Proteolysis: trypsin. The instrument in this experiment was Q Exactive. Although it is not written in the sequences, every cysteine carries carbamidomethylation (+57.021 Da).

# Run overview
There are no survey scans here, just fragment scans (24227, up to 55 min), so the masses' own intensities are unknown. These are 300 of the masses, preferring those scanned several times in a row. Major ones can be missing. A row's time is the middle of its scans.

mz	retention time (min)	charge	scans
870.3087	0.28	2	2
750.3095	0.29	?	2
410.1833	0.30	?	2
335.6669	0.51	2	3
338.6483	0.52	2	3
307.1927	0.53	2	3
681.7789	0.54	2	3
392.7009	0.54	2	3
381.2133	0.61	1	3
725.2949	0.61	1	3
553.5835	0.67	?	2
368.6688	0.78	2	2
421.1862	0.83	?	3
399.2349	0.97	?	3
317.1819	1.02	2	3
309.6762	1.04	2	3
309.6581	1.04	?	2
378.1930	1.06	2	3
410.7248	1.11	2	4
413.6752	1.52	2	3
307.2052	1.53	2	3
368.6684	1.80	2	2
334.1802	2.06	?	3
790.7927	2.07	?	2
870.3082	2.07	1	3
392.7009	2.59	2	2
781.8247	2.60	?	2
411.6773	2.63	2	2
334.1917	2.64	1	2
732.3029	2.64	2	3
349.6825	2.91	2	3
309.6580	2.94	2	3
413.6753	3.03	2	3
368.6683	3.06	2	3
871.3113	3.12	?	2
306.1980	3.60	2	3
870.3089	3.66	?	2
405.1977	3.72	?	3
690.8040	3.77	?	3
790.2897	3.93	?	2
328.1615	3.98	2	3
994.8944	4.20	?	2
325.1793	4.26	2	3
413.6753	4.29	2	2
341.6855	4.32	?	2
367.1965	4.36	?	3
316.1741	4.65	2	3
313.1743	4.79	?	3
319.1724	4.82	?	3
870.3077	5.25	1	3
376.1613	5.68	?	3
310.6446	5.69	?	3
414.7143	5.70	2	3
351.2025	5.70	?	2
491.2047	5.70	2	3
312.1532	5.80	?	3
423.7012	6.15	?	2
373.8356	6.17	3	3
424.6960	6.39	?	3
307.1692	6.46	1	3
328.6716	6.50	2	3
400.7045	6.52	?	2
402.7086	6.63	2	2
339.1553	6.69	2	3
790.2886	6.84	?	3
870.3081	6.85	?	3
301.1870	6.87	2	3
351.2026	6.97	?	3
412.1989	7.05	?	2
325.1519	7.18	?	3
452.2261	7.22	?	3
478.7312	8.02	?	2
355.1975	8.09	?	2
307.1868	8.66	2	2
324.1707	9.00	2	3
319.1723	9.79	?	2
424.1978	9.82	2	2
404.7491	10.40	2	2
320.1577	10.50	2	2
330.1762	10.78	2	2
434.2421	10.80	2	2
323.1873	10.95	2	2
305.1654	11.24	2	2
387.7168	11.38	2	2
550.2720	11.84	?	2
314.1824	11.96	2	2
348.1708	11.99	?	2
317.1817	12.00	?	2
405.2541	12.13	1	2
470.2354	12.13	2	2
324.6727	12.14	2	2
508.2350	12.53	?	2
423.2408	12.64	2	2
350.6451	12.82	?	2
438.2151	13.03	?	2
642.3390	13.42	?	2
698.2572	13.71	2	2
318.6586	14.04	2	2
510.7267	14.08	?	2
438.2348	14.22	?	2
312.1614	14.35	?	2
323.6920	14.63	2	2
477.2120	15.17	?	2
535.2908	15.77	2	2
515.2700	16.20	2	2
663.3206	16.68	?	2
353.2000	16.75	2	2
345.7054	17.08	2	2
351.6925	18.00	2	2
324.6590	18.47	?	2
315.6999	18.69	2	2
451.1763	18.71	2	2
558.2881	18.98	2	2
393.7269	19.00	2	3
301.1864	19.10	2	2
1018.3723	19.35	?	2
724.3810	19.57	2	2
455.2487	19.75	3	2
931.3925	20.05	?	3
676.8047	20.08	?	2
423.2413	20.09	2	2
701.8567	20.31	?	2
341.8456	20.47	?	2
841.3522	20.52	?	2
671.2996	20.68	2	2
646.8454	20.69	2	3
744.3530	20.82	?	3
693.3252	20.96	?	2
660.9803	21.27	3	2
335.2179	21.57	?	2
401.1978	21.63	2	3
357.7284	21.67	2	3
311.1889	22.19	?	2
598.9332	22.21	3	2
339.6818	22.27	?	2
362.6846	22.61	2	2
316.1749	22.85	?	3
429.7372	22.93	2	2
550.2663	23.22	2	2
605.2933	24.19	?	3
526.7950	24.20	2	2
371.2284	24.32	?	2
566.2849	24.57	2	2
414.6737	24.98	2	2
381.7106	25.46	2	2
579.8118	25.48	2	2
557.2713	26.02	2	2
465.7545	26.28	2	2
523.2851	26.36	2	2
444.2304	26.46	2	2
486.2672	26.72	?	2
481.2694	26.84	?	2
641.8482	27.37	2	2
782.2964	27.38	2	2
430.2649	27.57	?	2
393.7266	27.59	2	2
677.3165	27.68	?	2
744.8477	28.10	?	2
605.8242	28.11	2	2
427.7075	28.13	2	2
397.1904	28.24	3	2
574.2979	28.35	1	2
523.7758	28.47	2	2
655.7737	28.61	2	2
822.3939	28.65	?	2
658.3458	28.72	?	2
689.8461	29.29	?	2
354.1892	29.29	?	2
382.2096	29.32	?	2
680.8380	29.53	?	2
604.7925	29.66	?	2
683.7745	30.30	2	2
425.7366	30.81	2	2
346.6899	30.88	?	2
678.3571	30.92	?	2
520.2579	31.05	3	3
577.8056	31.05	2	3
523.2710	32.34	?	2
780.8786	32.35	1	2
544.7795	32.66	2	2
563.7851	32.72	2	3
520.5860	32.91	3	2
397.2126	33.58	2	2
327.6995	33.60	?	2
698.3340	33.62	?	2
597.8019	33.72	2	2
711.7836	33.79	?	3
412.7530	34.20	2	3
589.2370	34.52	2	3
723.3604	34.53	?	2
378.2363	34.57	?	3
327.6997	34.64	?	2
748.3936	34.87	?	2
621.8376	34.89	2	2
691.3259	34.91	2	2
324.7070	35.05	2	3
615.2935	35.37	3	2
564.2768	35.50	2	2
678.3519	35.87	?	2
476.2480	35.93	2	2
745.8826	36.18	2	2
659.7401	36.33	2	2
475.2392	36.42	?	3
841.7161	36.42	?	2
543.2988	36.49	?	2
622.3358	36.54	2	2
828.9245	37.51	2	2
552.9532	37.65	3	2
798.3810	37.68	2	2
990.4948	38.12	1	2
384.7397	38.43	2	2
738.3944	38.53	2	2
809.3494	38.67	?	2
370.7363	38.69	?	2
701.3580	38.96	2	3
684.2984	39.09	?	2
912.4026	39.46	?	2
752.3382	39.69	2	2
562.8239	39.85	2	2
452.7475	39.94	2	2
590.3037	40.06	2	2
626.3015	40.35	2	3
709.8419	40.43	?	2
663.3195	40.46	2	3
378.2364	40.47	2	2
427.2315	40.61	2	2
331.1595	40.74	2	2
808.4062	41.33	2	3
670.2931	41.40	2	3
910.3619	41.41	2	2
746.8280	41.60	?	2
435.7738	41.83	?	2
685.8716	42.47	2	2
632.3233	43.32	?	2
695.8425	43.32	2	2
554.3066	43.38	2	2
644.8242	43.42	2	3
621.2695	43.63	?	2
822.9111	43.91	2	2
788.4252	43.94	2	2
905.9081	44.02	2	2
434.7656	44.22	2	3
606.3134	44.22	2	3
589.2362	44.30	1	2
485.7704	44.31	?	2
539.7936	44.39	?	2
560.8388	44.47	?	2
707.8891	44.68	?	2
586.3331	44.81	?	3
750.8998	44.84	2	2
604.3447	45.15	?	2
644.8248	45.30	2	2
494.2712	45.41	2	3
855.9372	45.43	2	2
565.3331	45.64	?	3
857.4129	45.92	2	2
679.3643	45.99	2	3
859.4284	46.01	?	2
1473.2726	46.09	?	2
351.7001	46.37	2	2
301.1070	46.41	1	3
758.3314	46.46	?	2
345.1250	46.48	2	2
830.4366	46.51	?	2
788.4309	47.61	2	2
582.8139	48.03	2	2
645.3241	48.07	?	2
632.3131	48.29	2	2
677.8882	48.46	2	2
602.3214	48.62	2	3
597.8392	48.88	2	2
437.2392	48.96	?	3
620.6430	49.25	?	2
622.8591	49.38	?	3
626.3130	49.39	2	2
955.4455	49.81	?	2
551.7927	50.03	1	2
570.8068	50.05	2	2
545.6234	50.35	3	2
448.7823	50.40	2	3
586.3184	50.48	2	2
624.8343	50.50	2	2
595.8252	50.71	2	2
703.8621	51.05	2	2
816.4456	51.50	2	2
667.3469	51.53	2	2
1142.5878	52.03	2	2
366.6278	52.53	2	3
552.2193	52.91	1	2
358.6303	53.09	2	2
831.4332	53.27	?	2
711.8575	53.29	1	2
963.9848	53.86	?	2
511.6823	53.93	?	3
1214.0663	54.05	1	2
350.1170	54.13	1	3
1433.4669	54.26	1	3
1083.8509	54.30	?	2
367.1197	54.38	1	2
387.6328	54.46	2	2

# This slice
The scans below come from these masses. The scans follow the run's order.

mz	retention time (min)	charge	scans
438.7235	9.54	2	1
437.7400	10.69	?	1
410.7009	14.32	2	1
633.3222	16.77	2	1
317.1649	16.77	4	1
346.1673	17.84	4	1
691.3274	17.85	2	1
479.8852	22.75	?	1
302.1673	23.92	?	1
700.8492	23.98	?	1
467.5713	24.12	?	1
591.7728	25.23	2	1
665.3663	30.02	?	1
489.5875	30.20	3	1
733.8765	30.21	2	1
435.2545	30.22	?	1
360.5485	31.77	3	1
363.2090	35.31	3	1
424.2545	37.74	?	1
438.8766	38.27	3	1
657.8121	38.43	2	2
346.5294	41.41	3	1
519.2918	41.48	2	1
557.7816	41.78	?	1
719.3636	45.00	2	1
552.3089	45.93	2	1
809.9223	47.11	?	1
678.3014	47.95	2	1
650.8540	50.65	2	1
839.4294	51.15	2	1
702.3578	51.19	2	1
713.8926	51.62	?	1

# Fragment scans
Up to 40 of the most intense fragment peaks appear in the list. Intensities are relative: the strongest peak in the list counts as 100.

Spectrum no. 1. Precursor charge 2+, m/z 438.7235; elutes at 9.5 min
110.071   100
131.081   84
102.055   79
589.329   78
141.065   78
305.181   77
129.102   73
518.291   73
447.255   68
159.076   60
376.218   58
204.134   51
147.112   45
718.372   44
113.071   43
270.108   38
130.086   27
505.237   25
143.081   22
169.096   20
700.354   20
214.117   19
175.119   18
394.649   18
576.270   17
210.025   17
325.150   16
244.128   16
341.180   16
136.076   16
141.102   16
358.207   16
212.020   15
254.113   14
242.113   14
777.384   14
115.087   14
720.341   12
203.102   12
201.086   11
Matched peaks: none made
Best hit: no confident match

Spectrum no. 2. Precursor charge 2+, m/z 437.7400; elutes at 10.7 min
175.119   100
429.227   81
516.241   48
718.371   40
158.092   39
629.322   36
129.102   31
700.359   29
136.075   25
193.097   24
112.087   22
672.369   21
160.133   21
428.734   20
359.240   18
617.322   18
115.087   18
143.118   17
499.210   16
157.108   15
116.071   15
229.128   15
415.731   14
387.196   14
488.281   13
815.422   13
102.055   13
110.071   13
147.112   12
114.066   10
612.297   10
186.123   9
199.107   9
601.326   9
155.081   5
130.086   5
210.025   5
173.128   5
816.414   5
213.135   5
Matched peaks:
- y1 +R, 175.119
- y3 +LA, 359.240
- y4 +E, 488.281
- y5 +E, 617.322
- y6 +T, 718.371
- b3 +RTE, 387.196
- b4 +E, 516.241
- b5 +L, 629.322
- b6 +A, 700.359
- y1-H2O, 157.108
- y1-NH3, 158.092
- y2-NH3, 229.128
- b4-NH3, 499.210
- b5-NH3, 612.297
- a5, 601.326
- a6, 672.369
- precursor-H2O++, 428.734
- precursor-NH3++, 429.227
- imm. E, 102.055
- imm. R-NH3, 112.087
Best hit: RTEELAR, probability 99%

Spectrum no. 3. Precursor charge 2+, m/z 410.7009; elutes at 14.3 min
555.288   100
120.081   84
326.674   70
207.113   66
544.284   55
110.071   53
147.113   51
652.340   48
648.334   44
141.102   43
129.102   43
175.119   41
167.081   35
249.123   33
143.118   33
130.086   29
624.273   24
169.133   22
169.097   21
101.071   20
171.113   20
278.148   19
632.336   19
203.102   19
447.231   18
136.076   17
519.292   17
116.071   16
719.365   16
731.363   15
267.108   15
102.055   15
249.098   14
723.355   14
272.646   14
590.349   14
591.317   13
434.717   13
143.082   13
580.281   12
Matched peaks: none made
Best hit: none found

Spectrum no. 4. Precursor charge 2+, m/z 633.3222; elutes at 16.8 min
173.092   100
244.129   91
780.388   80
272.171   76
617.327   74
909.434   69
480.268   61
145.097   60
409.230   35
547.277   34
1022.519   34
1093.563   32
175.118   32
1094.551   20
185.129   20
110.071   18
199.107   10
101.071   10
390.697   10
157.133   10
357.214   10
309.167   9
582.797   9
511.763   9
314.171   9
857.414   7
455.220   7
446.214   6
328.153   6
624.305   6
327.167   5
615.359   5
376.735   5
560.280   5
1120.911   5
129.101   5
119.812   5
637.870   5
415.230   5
Matched peaks:
- y1 +R, 175.118
- y2 +P, 272.171
- y3 +H, 409.230
- y4 +A, 480.268
- y5 +H, 617.327
- y5++, 309.167
- y6 +Y, 780.388
- y6++, 390.697
- y7 +E, 909.434
- y7++, 455.220
- y8 +L, 1022.519
- y8++, 511.763
- y9 +A, 1093.563
- y9++, 547.277
- y10++ +A, 582.797
- b2 +TA, 173.092
- b3 +A, 244.129
- b4 +L, 357.214
- b8, 857.414
- y7-H2O++, 446.214
- a2, 145.097
- internal AL-CO, 157.133
- internal AL, 185.129
- internal ALE, 314.171
- imm. H, 110.071
Best hit: TAALEYHAHPR, probability 99%

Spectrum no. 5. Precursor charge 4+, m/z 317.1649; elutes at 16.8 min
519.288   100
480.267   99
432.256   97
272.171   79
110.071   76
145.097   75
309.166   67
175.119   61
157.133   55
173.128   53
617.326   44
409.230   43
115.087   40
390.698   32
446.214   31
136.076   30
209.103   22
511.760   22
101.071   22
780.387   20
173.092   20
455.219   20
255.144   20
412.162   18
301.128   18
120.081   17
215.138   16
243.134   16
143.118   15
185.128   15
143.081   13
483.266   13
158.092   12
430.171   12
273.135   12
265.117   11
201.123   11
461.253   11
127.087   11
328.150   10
The same neutral mass as scan 4, in a different charge state and at about the same time. Recurring here: that scan's y3, y4, y5, y5++, y6, y6++, y7++ and y8++.
Matched peaks:
- y1 +R, 175.119
- y2 +P, 272.171
- y3 +H, 409.230
- y4 +A, 480.267
- y5 +H, 617.326
- y5++, 309.166
- y6 +Y, 780.387
- y6++, 390.698
- y7++ +E, 455.219
- y8++ +L, 511.760
- b2 +TA, 173.092
- y1-NH3, 158.092
- y2-NH3, 255.144
- y7-H2O++, 446.214
- a2, 145.097
- internal AA-CO, 115.087
- internal AA, 143.081
- internal AL-CO, 157.133
- internal AL, 185.128
- internal HA, 209.103
- internal LE-CO, 215.138
- internal LE, 243.134
- internal YH-CO, 273.135
- internal YH, 301.128
- internal EYH-H2O, 412.162
- internal EYH, 430.171
- imm. H, 110.071
- imm. Y, 136.076
Best hit: TAALEYHAHPR, probability 99%

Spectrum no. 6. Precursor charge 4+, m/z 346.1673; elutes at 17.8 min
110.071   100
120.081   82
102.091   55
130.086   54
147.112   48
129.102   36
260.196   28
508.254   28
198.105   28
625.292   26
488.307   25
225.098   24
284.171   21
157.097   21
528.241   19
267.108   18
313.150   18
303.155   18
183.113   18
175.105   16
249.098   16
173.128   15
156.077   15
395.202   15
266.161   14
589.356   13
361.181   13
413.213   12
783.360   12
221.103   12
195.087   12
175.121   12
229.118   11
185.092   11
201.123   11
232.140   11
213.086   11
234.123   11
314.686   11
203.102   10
Matched peaks:
- y1 +K, 147.112
- y2 +H, 284.171
- y3 +E, 413.213
- y4 +D, 528.241
- y5 +P, 625.292
- y5++, 313.150
- y7 +GT, 783.360
- y1-H2O, 129.102
- y1-NH3, 130.086
- y2-H2O, 266.161
- y3-H2O, 395.202
- y3-H2O++, 198.105
- internal PD-CO, 185.092
- internal HG, 195.087
- internal PD, 213.086
- internal SH, 225.098
- internal EH-H2O, 249.098
- internal EH, 267.108
- imm. H, 110.071
- imm. F, 120.081
Best hit: LNFSHGTPDEHK, probability 99%

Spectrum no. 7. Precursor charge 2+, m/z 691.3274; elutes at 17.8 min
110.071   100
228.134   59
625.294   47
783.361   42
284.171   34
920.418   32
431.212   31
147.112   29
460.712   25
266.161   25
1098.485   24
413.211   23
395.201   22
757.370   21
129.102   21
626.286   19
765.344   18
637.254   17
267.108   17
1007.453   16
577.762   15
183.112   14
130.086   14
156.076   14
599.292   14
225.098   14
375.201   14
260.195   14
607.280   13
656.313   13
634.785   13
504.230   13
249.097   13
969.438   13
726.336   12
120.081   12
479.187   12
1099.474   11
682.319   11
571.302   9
The same neutral mass as scan 6, at another charge and at about the same time. Recurring here: that scan's y1, y2, y3, y5 and y7.
Matched peaks:
- y1 +K, 147.112
- y2 +H, 284.171
- y3 +E, 413.211
- y5 +PD, 625.294
- y6 +T, 726.336
- y7 +G, 783.361
- y8 +H, 920.418
- y8++, 460.712
- y9 +S, 1007.453
- y9++, 504.230
- y10++ +F, 577.762
- y11++ +N, 634.785
- b2 +LN, 228.134
- b3 +F, 375.201
- b5 +SH, 599.292
- b6 +G, 656.313
- b7 +T, 757.370
- b9 +PD, 969.438
- b10 +E, 1098.485
- y1-H2O, 129.102
- y1-NH3, 130.086
- y2-H2O, 266.161
- y3-H2O, 395.201
- y5-H2O, 607.280
- y7-H2O, 765.344
- precursor-H2O++, 682.319
- internal SH, 225.098
- internal EH-H2O, 249.097
- internal EH, 267.108
- internal PDEH, 479.187
- imm. H, 110.071
- imm. F, 120.081
Best hit: LNFSHGTPDEHK, probability 99%

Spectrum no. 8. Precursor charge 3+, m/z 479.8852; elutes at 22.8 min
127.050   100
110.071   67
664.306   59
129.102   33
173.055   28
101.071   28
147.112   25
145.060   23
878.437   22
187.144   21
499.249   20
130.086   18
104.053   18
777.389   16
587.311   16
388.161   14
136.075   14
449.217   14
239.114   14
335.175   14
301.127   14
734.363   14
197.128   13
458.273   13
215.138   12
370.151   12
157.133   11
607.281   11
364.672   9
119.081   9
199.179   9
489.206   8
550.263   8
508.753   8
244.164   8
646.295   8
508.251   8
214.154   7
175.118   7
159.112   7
Matched peaks:
- y1 +K, 147.112
- y3 +GM, 335.175
- y4 +N, 449.217
- y5 +T, 550.263
- y6 +G, 607.281
- y7 +G, 664.306
- y8 +I, 777.389
- y9 +T, 878.437
- y10++ +H, 508.251
- b2 +GD, 173.055
- y1-H2O, 129.102
- y1-NH3, 130.086
- y7-H2O, 646.295
- y10-H2O++, 499.249
- a2, 145.060
- internal TI-CO, 187.144
- internal TI-H2O, 197.128
- internal TI, 215.138
- internal HT, 239.114
- internal YH, 301.127
- internal SYH-H2O, 370.151
- internal SYH, 388.161
- internal SYHT, 489.206
- imm. M, 104.053
- imm. H, 110.071
- imm. Y, 136.075
- y10++ iso1, 508.753
Best hit: GDSYHTIGGTNGMK, probability 99%

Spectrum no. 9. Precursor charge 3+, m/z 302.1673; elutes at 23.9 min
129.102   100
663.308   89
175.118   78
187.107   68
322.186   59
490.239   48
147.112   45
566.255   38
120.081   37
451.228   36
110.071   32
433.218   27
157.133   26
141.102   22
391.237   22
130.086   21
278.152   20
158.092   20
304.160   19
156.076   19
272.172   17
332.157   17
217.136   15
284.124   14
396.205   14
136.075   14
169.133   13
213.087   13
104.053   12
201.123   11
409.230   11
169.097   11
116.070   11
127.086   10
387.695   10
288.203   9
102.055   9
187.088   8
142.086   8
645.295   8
Matched peaks:
- y1 +R, 175.118
- y2 +F, 322.186
- y3 +E, 451.228
- y4 +D, 566.255
- y5 +P, 663.308
- y5++, 332.157
- y6++ +K, 396.205
- y1-NH3, 158.092
- y3-H2O, 433.218
- y5-H2O, 645.295
- y6-NH3++, 387.695
- internal PD, 213.087
- imm. E, 102.055
- imm. F, 120.081
Best hit: LKPDEFR, probability 99%

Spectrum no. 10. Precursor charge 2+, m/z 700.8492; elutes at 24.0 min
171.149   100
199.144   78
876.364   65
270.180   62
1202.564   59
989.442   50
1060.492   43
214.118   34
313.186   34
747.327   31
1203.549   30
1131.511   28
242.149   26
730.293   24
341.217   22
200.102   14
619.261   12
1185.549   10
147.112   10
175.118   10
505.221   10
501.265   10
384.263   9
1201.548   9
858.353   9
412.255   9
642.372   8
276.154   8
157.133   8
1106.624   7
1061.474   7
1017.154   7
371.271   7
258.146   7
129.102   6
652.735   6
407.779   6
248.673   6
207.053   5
Matched peaks:
- y1 +K, 147.112
- y2 +E, 276.154
- y4 +ND, 505.221
- y5 +N, 619.261
- y6 +Q, 747.327
- y7 +E, 876.364
- y8 +I, 989.442
- y9 +A, 1060.492
- y10 +A, 1131.511
- y11 +A, 1202.564
- b2 +VV, 199.144
- b3 +A, 270.180
- b4 +A, 341.217
- b5 +A, 412.255
- y1-H2O, 129.102
- y2-H2O, 258.146
- y6-NH3, 730.293
- y7-H2O, 858.353
- y11-NH3, 1185.549
- a2, 171.149
- internal AAA, 214.118
- internal VAA, 242.149
- internal VAAA, 313.186
Best hit: VVAAAIEQNNDEK, probability 90%

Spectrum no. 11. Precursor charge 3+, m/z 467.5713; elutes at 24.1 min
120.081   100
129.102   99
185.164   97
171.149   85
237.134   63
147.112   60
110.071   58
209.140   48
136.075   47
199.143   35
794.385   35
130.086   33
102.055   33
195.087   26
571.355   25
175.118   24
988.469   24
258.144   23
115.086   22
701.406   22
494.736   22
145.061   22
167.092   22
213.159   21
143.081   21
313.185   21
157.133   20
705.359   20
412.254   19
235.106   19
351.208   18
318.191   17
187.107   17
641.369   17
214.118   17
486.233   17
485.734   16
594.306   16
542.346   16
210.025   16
The same neutral mass as scan 10, at another charge and at about the same time. The peaks in common include scan 10's b2, b5 and y1.
Matched peaks:
- y1 +K, 147.112
- b2 +VV, 199.143
- b5 +AAA, 412.254
- y1-H2O, 129.102
- y1-NH3, 130.086
- y2-H2O, 258.144
- y8-H2O++, 486.233
- a2, 171.149
- internal AAA, 214.118
- internal VAAA, 313.185
- imm. E, 102.055
Best hit: VVAAAIEQNNDEK, probability 90%

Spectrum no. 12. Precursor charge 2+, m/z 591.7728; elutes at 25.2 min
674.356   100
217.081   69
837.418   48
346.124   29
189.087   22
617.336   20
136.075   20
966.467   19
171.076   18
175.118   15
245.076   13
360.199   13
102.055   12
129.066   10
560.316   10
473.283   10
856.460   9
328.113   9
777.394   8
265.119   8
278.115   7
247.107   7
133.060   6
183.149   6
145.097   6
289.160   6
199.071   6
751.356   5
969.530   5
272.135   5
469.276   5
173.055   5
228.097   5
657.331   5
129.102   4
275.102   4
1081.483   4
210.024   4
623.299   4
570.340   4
Matched peaks:
- y1 +R, 175.118
- y2 +N, 289.160
- y3 +A, 360.199
- y4 +L, 473.283
- y5 +S, 560.316
- y6 +G, 617.336
- y7 +G, 674.356
- y8 +Y, 837.418
- y9 +E, 966.467
- y10 +D, 1081.483
- b2 +TD, 217.081
- b3 +E, 346.124
- y2-NH3, 272.135
- y7-NH3, 657.331
- b2-H2O, 199.071
- b3-H2O, 328.113
- a2, 189.087
- internal DE, 245.076
- internal YGG, 278.115
- imm. E, 102.055
- imm. Y, 136.075
Best hit: TDEYGGSLANR, probability 99%

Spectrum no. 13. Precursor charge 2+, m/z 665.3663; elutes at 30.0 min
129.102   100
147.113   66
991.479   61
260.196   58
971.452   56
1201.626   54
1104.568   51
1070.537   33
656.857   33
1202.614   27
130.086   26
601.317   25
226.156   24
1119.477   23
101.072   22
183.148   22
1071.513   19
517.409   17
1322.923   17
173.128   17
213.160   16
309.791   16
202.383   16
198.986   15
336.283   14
Matched peaks:
- y1 +K, 147.113
- y2 +L, 260.196
- y9, 991.479
- y10 +L, 1104.568
- y11 +P, 1201.626
- y11++, 601.317
- b2 +KP, 226.156
- b9, 971.452
- b10 +V, 1070.537
- y1-H2O, 129.102
- y1-NH3, 130.086
- precursor-NH3++, 656.857
- internal VL, 213.160
Best hit: KPLGESTEEVLK, probability 99%

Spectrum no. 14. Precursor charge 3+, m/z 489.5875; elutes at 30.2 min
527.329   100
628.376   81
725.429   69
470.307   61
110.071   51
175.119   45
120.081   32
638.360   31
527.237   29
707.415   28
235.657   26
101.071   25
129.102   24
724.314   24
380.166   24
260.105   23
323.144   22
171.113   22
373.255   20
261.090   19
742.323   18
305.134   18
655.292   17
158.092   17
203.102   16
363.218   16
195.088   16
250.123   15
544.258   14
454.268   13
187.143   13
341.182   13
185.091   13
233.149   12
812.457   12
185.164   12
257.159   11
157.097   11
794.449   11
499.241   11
Matched peaks:
- y1 +R, 175.119
- y3 +VV, 373.255
- y4 +P, 470.307
- y4++, 235.657
- y5 +G, 527.329
- y6 +T, 628.376
- y7 +P, 725.429
- y7++, 363.218
- y8 +S, 812.457
- b3 +NAH, 323.144
- b4 +G, 380.166
- b5 +F, 527.237
- b6 +Q, 655.292
- b7 +S, 742.323
- y2-NH3, 257.159
- y7-H2O, 707.415
- y8-H2O, 794.449
- b3-H2O, 305.134
- b7-H2O, 724.314
- a2, 158.092
- a5, 499.241
- internal SP-CO, 157.097
- internal SP, 185.091
- internal HG, 195.088
- imm. Q, 101.071
- imm. H, 110.071
- imm. F, 120.081
Best hit: NAHGFQSPTGPVVR, probability 99%

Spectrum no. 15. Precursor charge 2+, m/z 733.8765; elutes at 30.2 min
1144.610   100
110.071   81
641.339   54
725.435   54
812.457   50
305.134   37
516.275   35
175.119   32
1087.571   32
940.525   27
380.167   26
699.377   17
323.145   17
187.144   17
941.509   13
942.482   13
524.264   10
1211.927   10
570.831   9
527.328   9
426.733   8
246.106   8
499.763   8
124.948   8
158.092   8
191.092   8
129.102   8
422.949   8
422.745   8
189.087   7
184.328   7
The same neutral mass as scan 14, in a different charge state and at about the same time. Recurring here: scan 14's b3, b4, y1, y5, y7 and y8.
Matched peaks:
- y1 +R, 175.119
- y5, 527.328
- y7 +PT, 725.435
- y8 +S, 812.457
- y9 +Q, 940.525
- y10 +F, 1087.571
- y11 +G, 1144.610
- y12++ +H, 641.339
- b3 +NAH, 323.145
- b4 +G, 380.167
- b3-H2O, 305.134
- a2, 158.092
- imm. H, 110.071
Best hit: NAHGFQSPTGPVVR, probability 99%

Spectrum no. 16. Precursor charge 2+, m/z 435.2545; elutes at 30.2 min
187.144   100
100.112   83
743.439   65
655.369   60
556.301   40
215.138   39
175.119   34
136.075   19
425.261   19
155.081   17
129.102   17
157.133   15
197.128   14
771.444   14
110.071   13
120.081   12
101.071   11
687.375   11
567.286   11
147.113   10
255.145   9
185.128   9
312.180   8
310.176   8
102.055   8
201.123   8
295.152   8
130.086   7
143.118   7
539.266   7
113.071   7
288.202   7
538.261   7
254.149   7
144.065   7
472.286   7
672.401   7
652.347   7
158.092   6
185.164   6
Matched peaks:
- y1 +R, 175.119
- y2 +H, 312.180
- y3 +I, 425.261
- y4 +M, 556.301
- y5 +V, 655.369
- b2 +TL, 215.138
- y1-NH3, 158.092
- y2-NH3, 295.152
- b2-H2O, 197.128
- a2, 187.144
- imm. H, 110.071
Best hit: TLVMIHR, probability 99%

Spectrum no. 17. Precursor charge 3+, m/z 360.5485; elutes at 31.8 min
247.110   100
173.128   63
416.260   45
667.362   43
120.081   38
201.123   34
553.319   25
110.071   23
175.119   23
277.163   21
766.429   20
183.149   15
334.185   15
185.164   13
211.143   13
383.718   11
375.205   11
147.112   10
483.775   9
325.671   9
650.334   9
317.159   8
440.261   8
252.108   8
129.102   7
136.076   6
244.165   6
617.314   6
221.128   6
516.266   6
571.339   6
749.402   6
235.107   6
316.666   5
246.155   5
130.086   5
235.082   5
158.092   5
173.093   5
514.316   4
Matched peaks:
- y1 +R, 175.119
- y2 +A, 246.155
- y4 +GI, 416.260
- y5 +H, 553.319
- y5++, 277.163
- y6 +N, 667.362
- y6++, 334.185
- y7 +V, 766.429
- y7++, 383.718
- y8++ +L, 440.261
- y9++ +S, 483.775
- b2 +LS, 201.123
- y1-NH3, 158.092
- y6-NH3, 650.334
- y6-NH3++, 325.671
- y7-NH3, 749.402
- y7-NH3++, 375.205
- a2, 173.128
- internal NH, 252.108
- imm. H, 110.071
Best hit: LSLVNHGIAR, probability 99%

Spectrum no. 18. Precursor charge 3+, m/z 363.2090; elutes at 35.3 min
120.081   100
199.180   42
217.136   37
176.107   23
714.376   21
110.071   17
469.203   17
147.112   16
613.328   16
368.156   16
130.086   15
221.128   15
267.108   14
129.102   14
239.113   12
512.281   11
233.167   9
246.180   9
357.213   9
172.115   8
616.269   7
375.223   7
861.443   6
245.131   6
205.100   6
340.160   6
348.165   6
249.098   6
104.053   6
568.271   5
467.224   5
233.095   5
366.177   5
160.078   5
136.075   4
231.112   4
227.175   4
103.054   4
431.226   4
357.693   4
Matched peaks:
- y1 +K, 147.112
- y2 +V, 246.180
- y3 +E, 375.223
- y4 +H, 512.281
- y5 +T, 613.328
- y6 +T, 714.376
- y6++, 357.693
- y7 +F, 861.443
- y7++, 431.226
- b2 +LI, 227.175
- y1-H2O, 129.102
- y1-NH3, 130.086
- y3-H2O, 357.213
- a2, 199.180
- internal TH, 239.113
- internal HE-H2O, 249.098
- internal HE, 267.108
- internal TTH, 340.160
- internal HEV-H2O, 348.165
- internal HEV, 366.177
- internal THE, 368.156
- internal THEV, 467.224
- internal TTHE, 469.203
- imm. H, 110.071
- imm. F, 120.081
Best hit: LIFTTHEVK, probability 99%

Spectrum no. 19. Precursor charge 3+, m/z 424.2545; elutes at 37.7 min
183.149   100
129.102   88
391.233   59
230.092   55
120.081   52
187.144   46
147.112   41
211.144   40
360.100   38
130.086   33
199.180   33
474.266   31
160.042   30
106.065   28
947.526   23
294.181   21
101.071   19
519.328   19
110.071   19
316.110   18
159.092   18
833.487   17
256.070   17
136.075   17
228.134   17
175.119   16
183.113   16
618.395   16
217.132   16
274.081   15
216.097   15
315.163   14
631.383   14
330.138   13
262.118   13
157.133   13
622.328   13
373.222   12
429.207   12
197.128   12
Matched peaks:
- y1 +K, 147.112
- y2 +F, 294.181
- y3 +P, 391.233
- y4 +K, 519.328
- y5 +V, 618.395
- y7 +SQ, 833.487
- y8 +N, 947.526
- y8++, 474.266
- b2 +PI, 211.144
- y1-H2O, 129.102
- y1-NH3, 130.086
- y3-H2O, 373.222
- a2, 183.149
- internal SQ, 216.097
- internal IN, 228.134
- internal INS, 315.163
- internal NSQ, 330.138
- internal NSQV, 429.207
- imm. Q, 101.071
- imm. F, 120.081
Best hit: PIINSQVKPFK, probability 99%

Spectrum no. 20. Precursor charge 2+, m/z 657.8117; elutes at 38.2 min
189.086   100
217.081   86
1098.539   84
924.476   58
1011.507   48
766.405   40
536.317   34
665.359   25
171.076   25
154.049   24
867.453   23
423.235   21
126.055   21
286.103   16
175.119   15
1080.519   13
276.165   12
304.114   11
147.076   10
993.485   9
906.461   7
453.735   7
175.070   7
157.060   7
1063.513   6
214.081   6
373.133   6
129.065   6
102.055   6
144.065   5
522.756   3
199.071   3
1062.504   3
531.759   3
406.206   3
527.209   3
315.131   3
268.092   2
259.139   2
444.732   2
Matched peaks:
- y1 +R, 175.119
- y2 +T, 276.165
- y3 +F, 423.235
- y4 +L, 536.317
- y5 +E, 665.359
- y6 +T, 766.405
- y7 +T, 867.453
- y8 +G, 924.476
- y9 +S, 1011.507
- y10 +S, 1098.539
- b2 +SE, 217.081
- b3 +S, 304.114
- y2-NH3, 259.139
- y3-NH3, 406.206
- y8-H2O, 906.461
- y8-H2O++, 453.735
- y10-H2O, 1080.519
- b2-H2O, 199.071
- b3-H2O, 286.103
- b4-H2O, 373.133
- a2, 189.086
- internal SS-CO, 147.076
- internal SS-H2O, 157.060
- internal SS, 175.070
- imm. E, 102.055
Best hit: SESSGTTELFTR, probability 99%

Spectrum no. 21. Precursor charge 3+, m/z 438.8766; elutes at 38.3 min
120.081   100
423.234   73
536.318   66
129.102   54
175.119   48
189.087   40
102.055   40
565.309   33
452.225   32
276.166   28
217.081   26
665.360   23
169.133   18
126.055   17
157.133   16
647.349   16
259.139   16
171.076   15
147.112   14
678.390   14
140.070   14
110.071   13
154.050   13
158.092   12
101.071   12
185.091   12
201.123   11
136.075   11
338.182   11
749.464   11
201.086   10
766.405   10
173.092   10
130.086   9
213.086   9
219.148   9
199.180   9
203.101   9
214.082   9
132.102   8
The same neutral mass as scan 20, at another charge and at about the same time. Shared peaks include scan 20's b2, y1, y2, y3, y4, y5 and y6.
Matched peaks:
- y1 +R, 175.119
- y2 +T, 276.166
- y3 +F, 423.234
- y4 +L, 536.318
- y5 +E, 665.360
- y6 +T, 766.405
- b2 +SE, 217.081
- y1-NH3, 158.092
- y2-NH3, 259.139
- y5-H2O, 647.349
- a2, 189.087
- internal TT-H2O, 185.091
- internal TT, 203.101
- imm. E, 102.055
- imm. F, 120.081
Best hit: SESSGTTELFTR, probability 99%

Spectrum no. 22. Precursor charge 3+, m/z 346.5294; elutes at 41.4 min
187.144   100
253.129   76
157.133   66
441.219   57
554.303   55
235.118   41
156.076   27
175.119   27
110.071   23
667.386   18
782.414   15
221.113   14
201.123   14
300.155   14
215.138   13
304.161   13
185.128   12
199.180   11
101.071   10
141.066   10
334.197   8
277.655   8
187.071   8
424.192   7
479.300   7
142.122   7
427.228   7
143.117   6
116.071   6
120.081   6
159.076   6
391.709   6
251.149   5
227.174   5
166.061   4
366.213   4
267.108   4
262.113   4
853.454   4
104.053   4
Matched peaks:
- y1 +R, 175.119
- y2 +E, 304.161
- y3 +H, 441.219
- y3++, 221.113
- y4 +I, 554.303
- y4++, 277.655
- y5 +I, 667.386
- y5++, 334.197
- y6 +D, 782.414
- y6++, 391.709
- y7 +A, 853.454
- y7++, 427.228
- b2 +AL, 185.128
- y3-NH3, 424.192
- a2, 157.133
- internal AD-CO, 159.076
- internal AD, 187.071
- internal II-CO, 199.180
- internal II, 227.174
- internal IH, 251.149
- internal HE, 267.108
- internal LAD, 300.155
- imm. H, 110.071
Best hit: ALADIIHER, probability 99%

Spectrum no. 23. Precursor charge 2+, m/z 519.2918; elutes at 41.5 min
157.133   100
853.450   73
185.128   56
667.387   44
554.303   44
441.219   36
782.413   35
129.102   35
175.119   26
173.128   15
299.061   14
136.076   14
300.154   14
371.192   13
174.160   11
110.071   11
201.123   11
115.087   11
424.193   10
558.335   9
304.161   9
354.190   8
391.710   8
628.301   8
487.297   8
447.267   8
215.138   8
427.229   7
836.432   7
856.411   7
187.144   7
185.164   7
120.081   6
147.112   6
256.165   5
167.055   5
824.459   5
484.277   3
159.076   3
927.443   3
The same neutral mass as scan 22, in a different charge state and at about the same time. The peaks in common include that scan's y2, y3, y4, y5, y6, y6++, y7 and y7++.
Matched peaks:
- y1 +R, 175.119
- y2 +E, 304.161
- y3 +H, 441.219
- y4 +I, 554.303
- y5 +I, 667.387
- y6 +D, 782.413
- y6++, 391.710
- y7 +A, 853.450
- y7++, 427.229
- b2 +AL, 185.128
- b3 +A, 256.165
- b4 +D, 371.192
- b5 +I, 484.277
- y3-NH3, 424.193
- y7-NH3, 836.432
- a2, 157.133
- internal LAD, 300.154
- imm. H, 110.071
Best hit: ALADIIHER, probability 99%

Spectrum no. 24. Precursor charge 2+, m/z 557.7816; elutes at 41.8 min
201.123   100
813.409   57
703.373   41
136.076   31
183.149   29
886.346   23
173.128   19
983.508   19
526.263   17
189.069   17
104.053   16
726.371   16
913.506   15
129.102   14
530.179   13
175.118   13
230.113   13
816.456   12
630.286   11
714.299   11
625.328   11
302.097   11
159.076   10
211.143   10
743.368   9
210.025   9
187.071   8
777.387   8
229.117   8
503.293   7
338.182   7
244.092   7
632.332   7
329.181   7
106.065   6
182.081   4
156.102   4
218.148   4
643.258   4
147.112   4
Matched peaks:
- y1 +R, 175.118
- y2 +Y, 338.182
- y4 +TS, 526.263
- y5 +V, 625.328
- y6 +T, 726.371
- y7 +S, 813.409
- y9 +GI, 983.508
- b2 +MG, 189.069
- b8, 777.387
- imm. M, 104.053
- imm. Y, 136.076
Best hit: MGISTVTSYR, probability 99%

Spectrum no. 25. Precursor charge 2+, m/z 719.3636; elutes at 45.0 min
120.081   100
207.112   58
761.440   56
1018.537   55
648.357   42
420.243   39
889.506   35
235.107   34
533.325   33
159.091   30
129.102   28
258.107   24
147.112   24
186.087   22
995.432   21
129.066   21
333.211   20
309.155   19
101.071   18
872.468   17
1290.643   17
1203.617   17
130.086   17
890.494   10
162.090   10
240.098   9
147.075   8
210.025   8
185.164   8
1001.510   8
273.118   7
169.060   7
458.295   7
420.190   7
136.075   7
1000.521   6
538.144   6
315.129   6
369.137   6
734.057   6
Matched peaks:
- y1 +K, 147.112
- y3 +SV, 333.211
- y4 +S, 420.243
- y5 +L, 533.325
- y6 +D, 648.357
- y7 +L, 761.440
- y8 +Q, 889.506
- y9 +E, 1018.537
- y11 +GQ, 1203.617
- y12 +S, 1290.643
- b2 +FS, 235.107
- b4 +GQ, 420.190
- y1-H2O, 129.102
- y1-NH3, 130.086
- y8-NH3, 872.468
- y9-H2O, 1000.521
- y9-NH3, 1001.510
- a2, 207.112
- internal GQ, 186.087
- internal QE-H2O, 240.098
- internal QE, 258.107
- internal SGQ, 273.118
- internal GQE, 315.129
- imm. Q, 101.071
- imm. F, 120.081
Best hit: FSGQEQLDLSSVK, probability 99%

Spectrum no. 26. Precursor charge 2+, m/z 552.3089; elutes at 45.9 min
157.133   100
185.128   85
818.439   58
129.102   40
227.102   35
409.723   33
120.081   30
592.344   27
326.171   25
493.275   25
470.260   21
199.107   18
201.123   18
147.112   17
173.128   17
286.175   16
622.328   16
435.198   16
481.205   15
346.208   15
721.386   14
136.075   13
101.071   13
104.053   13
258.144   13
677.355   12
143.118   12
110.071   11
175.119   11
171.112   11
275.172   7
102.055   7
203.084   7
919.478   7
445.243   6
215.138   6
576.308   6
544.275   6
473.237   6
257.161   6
Matched peaks:
- y1 +K, 147.112
- y2 +Q, 275.172
- y3 +A, 346.208
- y4 +F, 493.275
- y5 +V, 592.344
- y6 +E, 721.386
- y7 +P, 818.439
- y7++, 409.723
- y8 +T, 919.478
- b2 +AL, 185.128
- b3 +T, 286.175
- y1-H2O, 129.102
- y2-H2O, 257.161
- y2-NH3, 258.144
- a2, 157.133
- internal TP-CO, 171.112
- internal TP, 199.107
- internal LT, 215.138
- internal PE, 227.102
- internal PEV, 326.171
- internal PEVF, 473.237
- internal PEVFA, 544.275
- imm. Q, 101.071
- imm. E, 102.055
- imm. F, 120.081
Best hit: ALTPEVFAQK, probability 99%

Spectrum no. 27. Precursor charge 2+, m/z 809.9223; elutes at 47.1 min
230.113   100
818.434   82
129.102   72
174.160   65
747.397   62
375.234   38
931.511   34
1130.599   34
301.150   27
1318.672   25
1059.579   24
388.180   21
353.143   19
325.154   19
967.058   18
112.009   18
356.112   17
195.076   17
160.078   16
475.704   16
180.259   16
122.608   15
Matched peaks:
- y3 +SLR, 375.234
- y7, 747.397
- y8 +A, 818.434
- y9 +I, 931.511
- y10 +Q, 1059.579
- y11 +A, 1130.599
- b2 +TQ, 230.113
- b3 +A, 301.150
- b4 +S, 388.180
Best hit: TQASTAQIAGTVDSLR, probability 99%

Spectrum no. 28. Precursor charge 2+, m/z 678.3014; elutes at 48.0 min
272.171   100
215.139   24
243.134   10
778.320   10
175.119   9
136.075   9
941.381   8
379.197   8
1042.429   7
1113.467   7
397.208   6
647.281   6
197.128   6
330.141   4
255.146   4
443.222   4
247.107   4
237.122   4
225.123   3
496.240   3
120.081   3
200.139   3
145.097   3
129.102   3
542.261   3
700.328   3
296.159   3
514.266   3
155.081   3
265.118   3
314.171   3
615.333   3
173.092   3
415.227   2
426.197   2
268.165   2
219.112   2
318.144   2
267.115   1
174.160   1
Matched peaks:
- y1 +R, 175.119
- y2 +P, 272.171
- y5 +MED, 647.281
- y6 +M, 778.320
- y7 +Y, 941.381
- y8 +T, 1042.429
- y9 +A, 1113.467
- b2 +EL, 243.134
- b3 +A, 314.171
- y2-NH3, 255.146
- b2-H2O, 225.123
- b3-H2O, 296.159
- b4-H2O, 397.208
- a2, 215.139
- internal AT-CO, 145.097
- internal AT-H2O, 155.081
- internal AT, 173.092
- internal TY-CO, 237.122
- internal TY-H2O, 247.107
- internal TY, 265.118
- imm. Y, 136.075
Best hit: ELATYMMEDPR, probability 99%

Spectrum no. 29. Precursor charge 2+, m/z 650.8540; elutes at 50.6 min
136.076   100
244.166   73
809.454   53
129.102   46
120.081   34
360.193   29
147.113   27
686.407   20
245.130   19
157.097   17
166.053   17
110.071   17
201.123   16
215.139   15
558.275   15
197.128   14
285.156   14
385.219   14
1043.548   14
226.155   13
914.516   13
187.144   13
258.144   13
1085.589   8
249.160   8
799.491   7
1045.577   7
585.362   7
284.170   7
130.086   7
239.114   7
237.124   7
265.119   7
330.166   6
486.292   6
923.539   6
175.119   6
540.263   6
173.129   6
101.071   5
Matched peaks:
- y1 +K, 147.113
- y2 +P, 244.166
- y4 +EI, 486.292
- y5 +V, 585.362
- y6 +T, 686.407
- y7 +I, 799.491
- y8 +D, 914.516
- y9 +E, 1043.548
- b2 +VG, 157.097
- b3 +T, 258.144
- y1-NH3, 130.086
- y2-H2O, 226.155
- a2, 129.102
- internal DIT, 330.166
Best hit: VGTEDITVEIPK, probability 99%

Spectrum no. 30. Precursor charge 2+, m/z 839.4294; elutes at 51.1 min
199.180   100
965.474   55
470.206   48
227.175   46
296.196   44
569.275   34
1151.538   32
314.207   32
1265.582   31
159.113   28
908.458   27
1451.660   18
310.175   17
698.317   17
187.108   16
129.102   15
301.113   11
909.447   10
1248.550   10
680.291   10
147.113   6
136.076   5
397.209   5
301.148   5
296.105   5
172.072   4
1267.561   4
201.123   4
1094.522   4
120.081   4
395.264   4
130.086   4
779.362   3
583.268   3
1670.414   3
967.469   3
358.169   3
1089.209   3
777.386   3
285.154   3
Matched peaks:
- y1 +K, 147.113
- y2 +Y, 310.175
- y3 +C, 470.206
- y4 +V, 569.275
- y5 +E, 698.317
- y7 +PL, 908.458
- y8 +G, 965.474
- y9 +E, 1094.522
- y10 +G, 1151.538
- y11 +N, 1265.582
- b2 +II, 227.175
- b3 +S, 314.207
- y1-H2O, 129.102
- y1-NH3, 130.086
- y11-NH3, 1248.550
- b3-H2O, 296.196
- b4-H2O, 395.264
- a2, 199.180
- internal SV-CO, 159.113
- internal NG, 172.072
- internal SV, 187.108
- internal IS, 201.123
- internal NGE, 301.113
- internal SVN, 301.148
- internal SVNG, 358.169
- internal EGPL, 397.209
- imm. Y, 136.076
Best hit: IISVNGEGPLEVCYK, probability 99%

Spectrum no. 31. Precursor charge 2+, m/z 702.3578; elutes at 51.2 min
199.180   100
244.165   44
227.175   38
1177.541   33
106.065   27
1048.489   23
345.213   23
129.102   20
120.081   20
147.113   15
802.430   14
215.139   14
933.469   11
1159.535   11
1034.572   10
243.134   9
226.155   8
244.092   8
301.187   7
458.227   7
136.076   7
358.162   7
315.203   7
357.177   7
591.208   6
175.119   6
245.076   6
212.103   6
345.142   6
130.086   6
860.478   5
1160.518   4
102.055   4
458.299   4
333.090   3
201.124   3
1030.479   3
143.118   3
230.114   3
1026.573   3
Matched peaks:
- y1 +K, 147.113
- y2 +P, 244.165
- y3 +T, 345.213
- y4 +L, 458.299
- y7 +TNE, 802.430
- y8 +M, 933.469
- y9 +D, 1048.489
- y10 +E, 1177.541
- b2 +LL, 227.175
- y1-H2O, 129.102
- y1-NH3, 130.086
- y2-H2O, 226.155
- y9-H2O, 1030.479
- y10-H2O, 1159.535
- y10-NH3, 1160.518
- a2, 199.180
- internal LT, 215.139
- internal LE, 243.134
- internal NE, 244.092
- internal ED, 245.076
- internal TNE, 345.142
- internal NEL, 357.177
- internal LED, 358.162
- internal TNEL, 458.227
- imm. E, 102.055
Best hit: LLEDMTNELTPK, probability 99%

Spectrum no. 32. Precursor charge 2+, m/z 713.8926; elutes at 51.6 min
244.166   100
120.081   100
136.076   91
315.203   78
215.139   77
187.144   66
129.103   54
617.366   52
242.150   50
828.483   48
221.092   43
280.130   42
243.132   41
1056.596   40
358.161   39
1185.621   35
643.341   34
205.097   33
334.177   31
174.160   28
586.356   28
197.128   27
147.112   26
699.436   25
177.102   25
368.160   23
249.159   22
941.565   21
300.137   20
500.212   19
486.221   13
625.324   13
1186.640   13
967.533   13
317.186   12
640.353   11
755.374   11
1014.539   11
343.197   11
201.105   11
Matched peaks:
- y1 +K, 147.112
- y2 +P, 244.166
- y3 +A, 315.203
- y6 +TAV, 586.356
- y7 +L, 699.436
- y8 +E, 828.483
- y9 +I, 941.565
- y10 +D, 1056.596
- b3 +GAI, 242.150
- b5 +ED, 486.221
- y1-H2O, 129.103
- internal TAVA, 343.197
- internal IED, 358.161
Best hit: GAIEDIELTAVAPK, probability 99%

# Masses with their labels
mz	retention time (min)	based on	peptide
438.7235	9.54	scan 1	unlabelled
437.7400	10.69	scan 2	RTEELAR
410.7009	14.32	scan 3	unlabelled
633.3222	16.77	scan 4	TAALEYHAHPR
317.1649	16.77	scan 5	TAALEYHAHPR
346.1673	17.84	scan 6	LNFSHGTPDEHK
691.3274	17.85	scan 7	LNFSHGTPDEHK
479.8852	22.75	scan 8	GDSYHTIGGTNGMK
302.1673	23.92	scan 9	LKPDEFR
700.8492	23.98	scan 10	VVAAAIEQNNDEK
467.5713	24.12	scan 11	VVAAAIEQNNDEK
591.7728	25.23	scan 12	TDEYGGSLANR
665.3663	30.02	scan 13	KPLGESTEEVLK
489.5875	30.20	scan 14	NAHGFQSPTGPVVR
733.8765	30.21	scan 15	NAHGFQSPTGPVVR
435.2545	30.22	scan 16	TLVMIHR
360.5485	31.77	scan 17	LSLVNHGIAR
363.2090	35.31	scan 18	LIFTTHEVK
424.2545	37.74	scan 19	PIINSQVKPFK
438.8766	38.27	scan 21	SESSGTTELFTR
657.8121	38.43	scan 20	SESSGTTELFTR
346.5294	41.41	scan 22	ALADIIHER
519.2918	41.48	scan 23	ALADIIHER
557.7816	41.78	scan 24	MGISTVTSYR
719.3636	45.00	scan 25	FSGQEQLDLSSVK
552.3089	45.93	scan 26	ALTPEVFAQK
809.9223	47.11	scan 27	TQASTAQIAGTVDSLR
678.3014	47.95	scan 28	ELATYMMEDPR
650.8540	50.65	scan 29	VGTEDITVEIPK
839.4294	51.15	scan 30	IISVNGEGPLEVCYK
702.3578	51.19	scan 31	LLEDMTNELTPK
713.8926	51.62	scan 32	GAIEDIELTAVAPK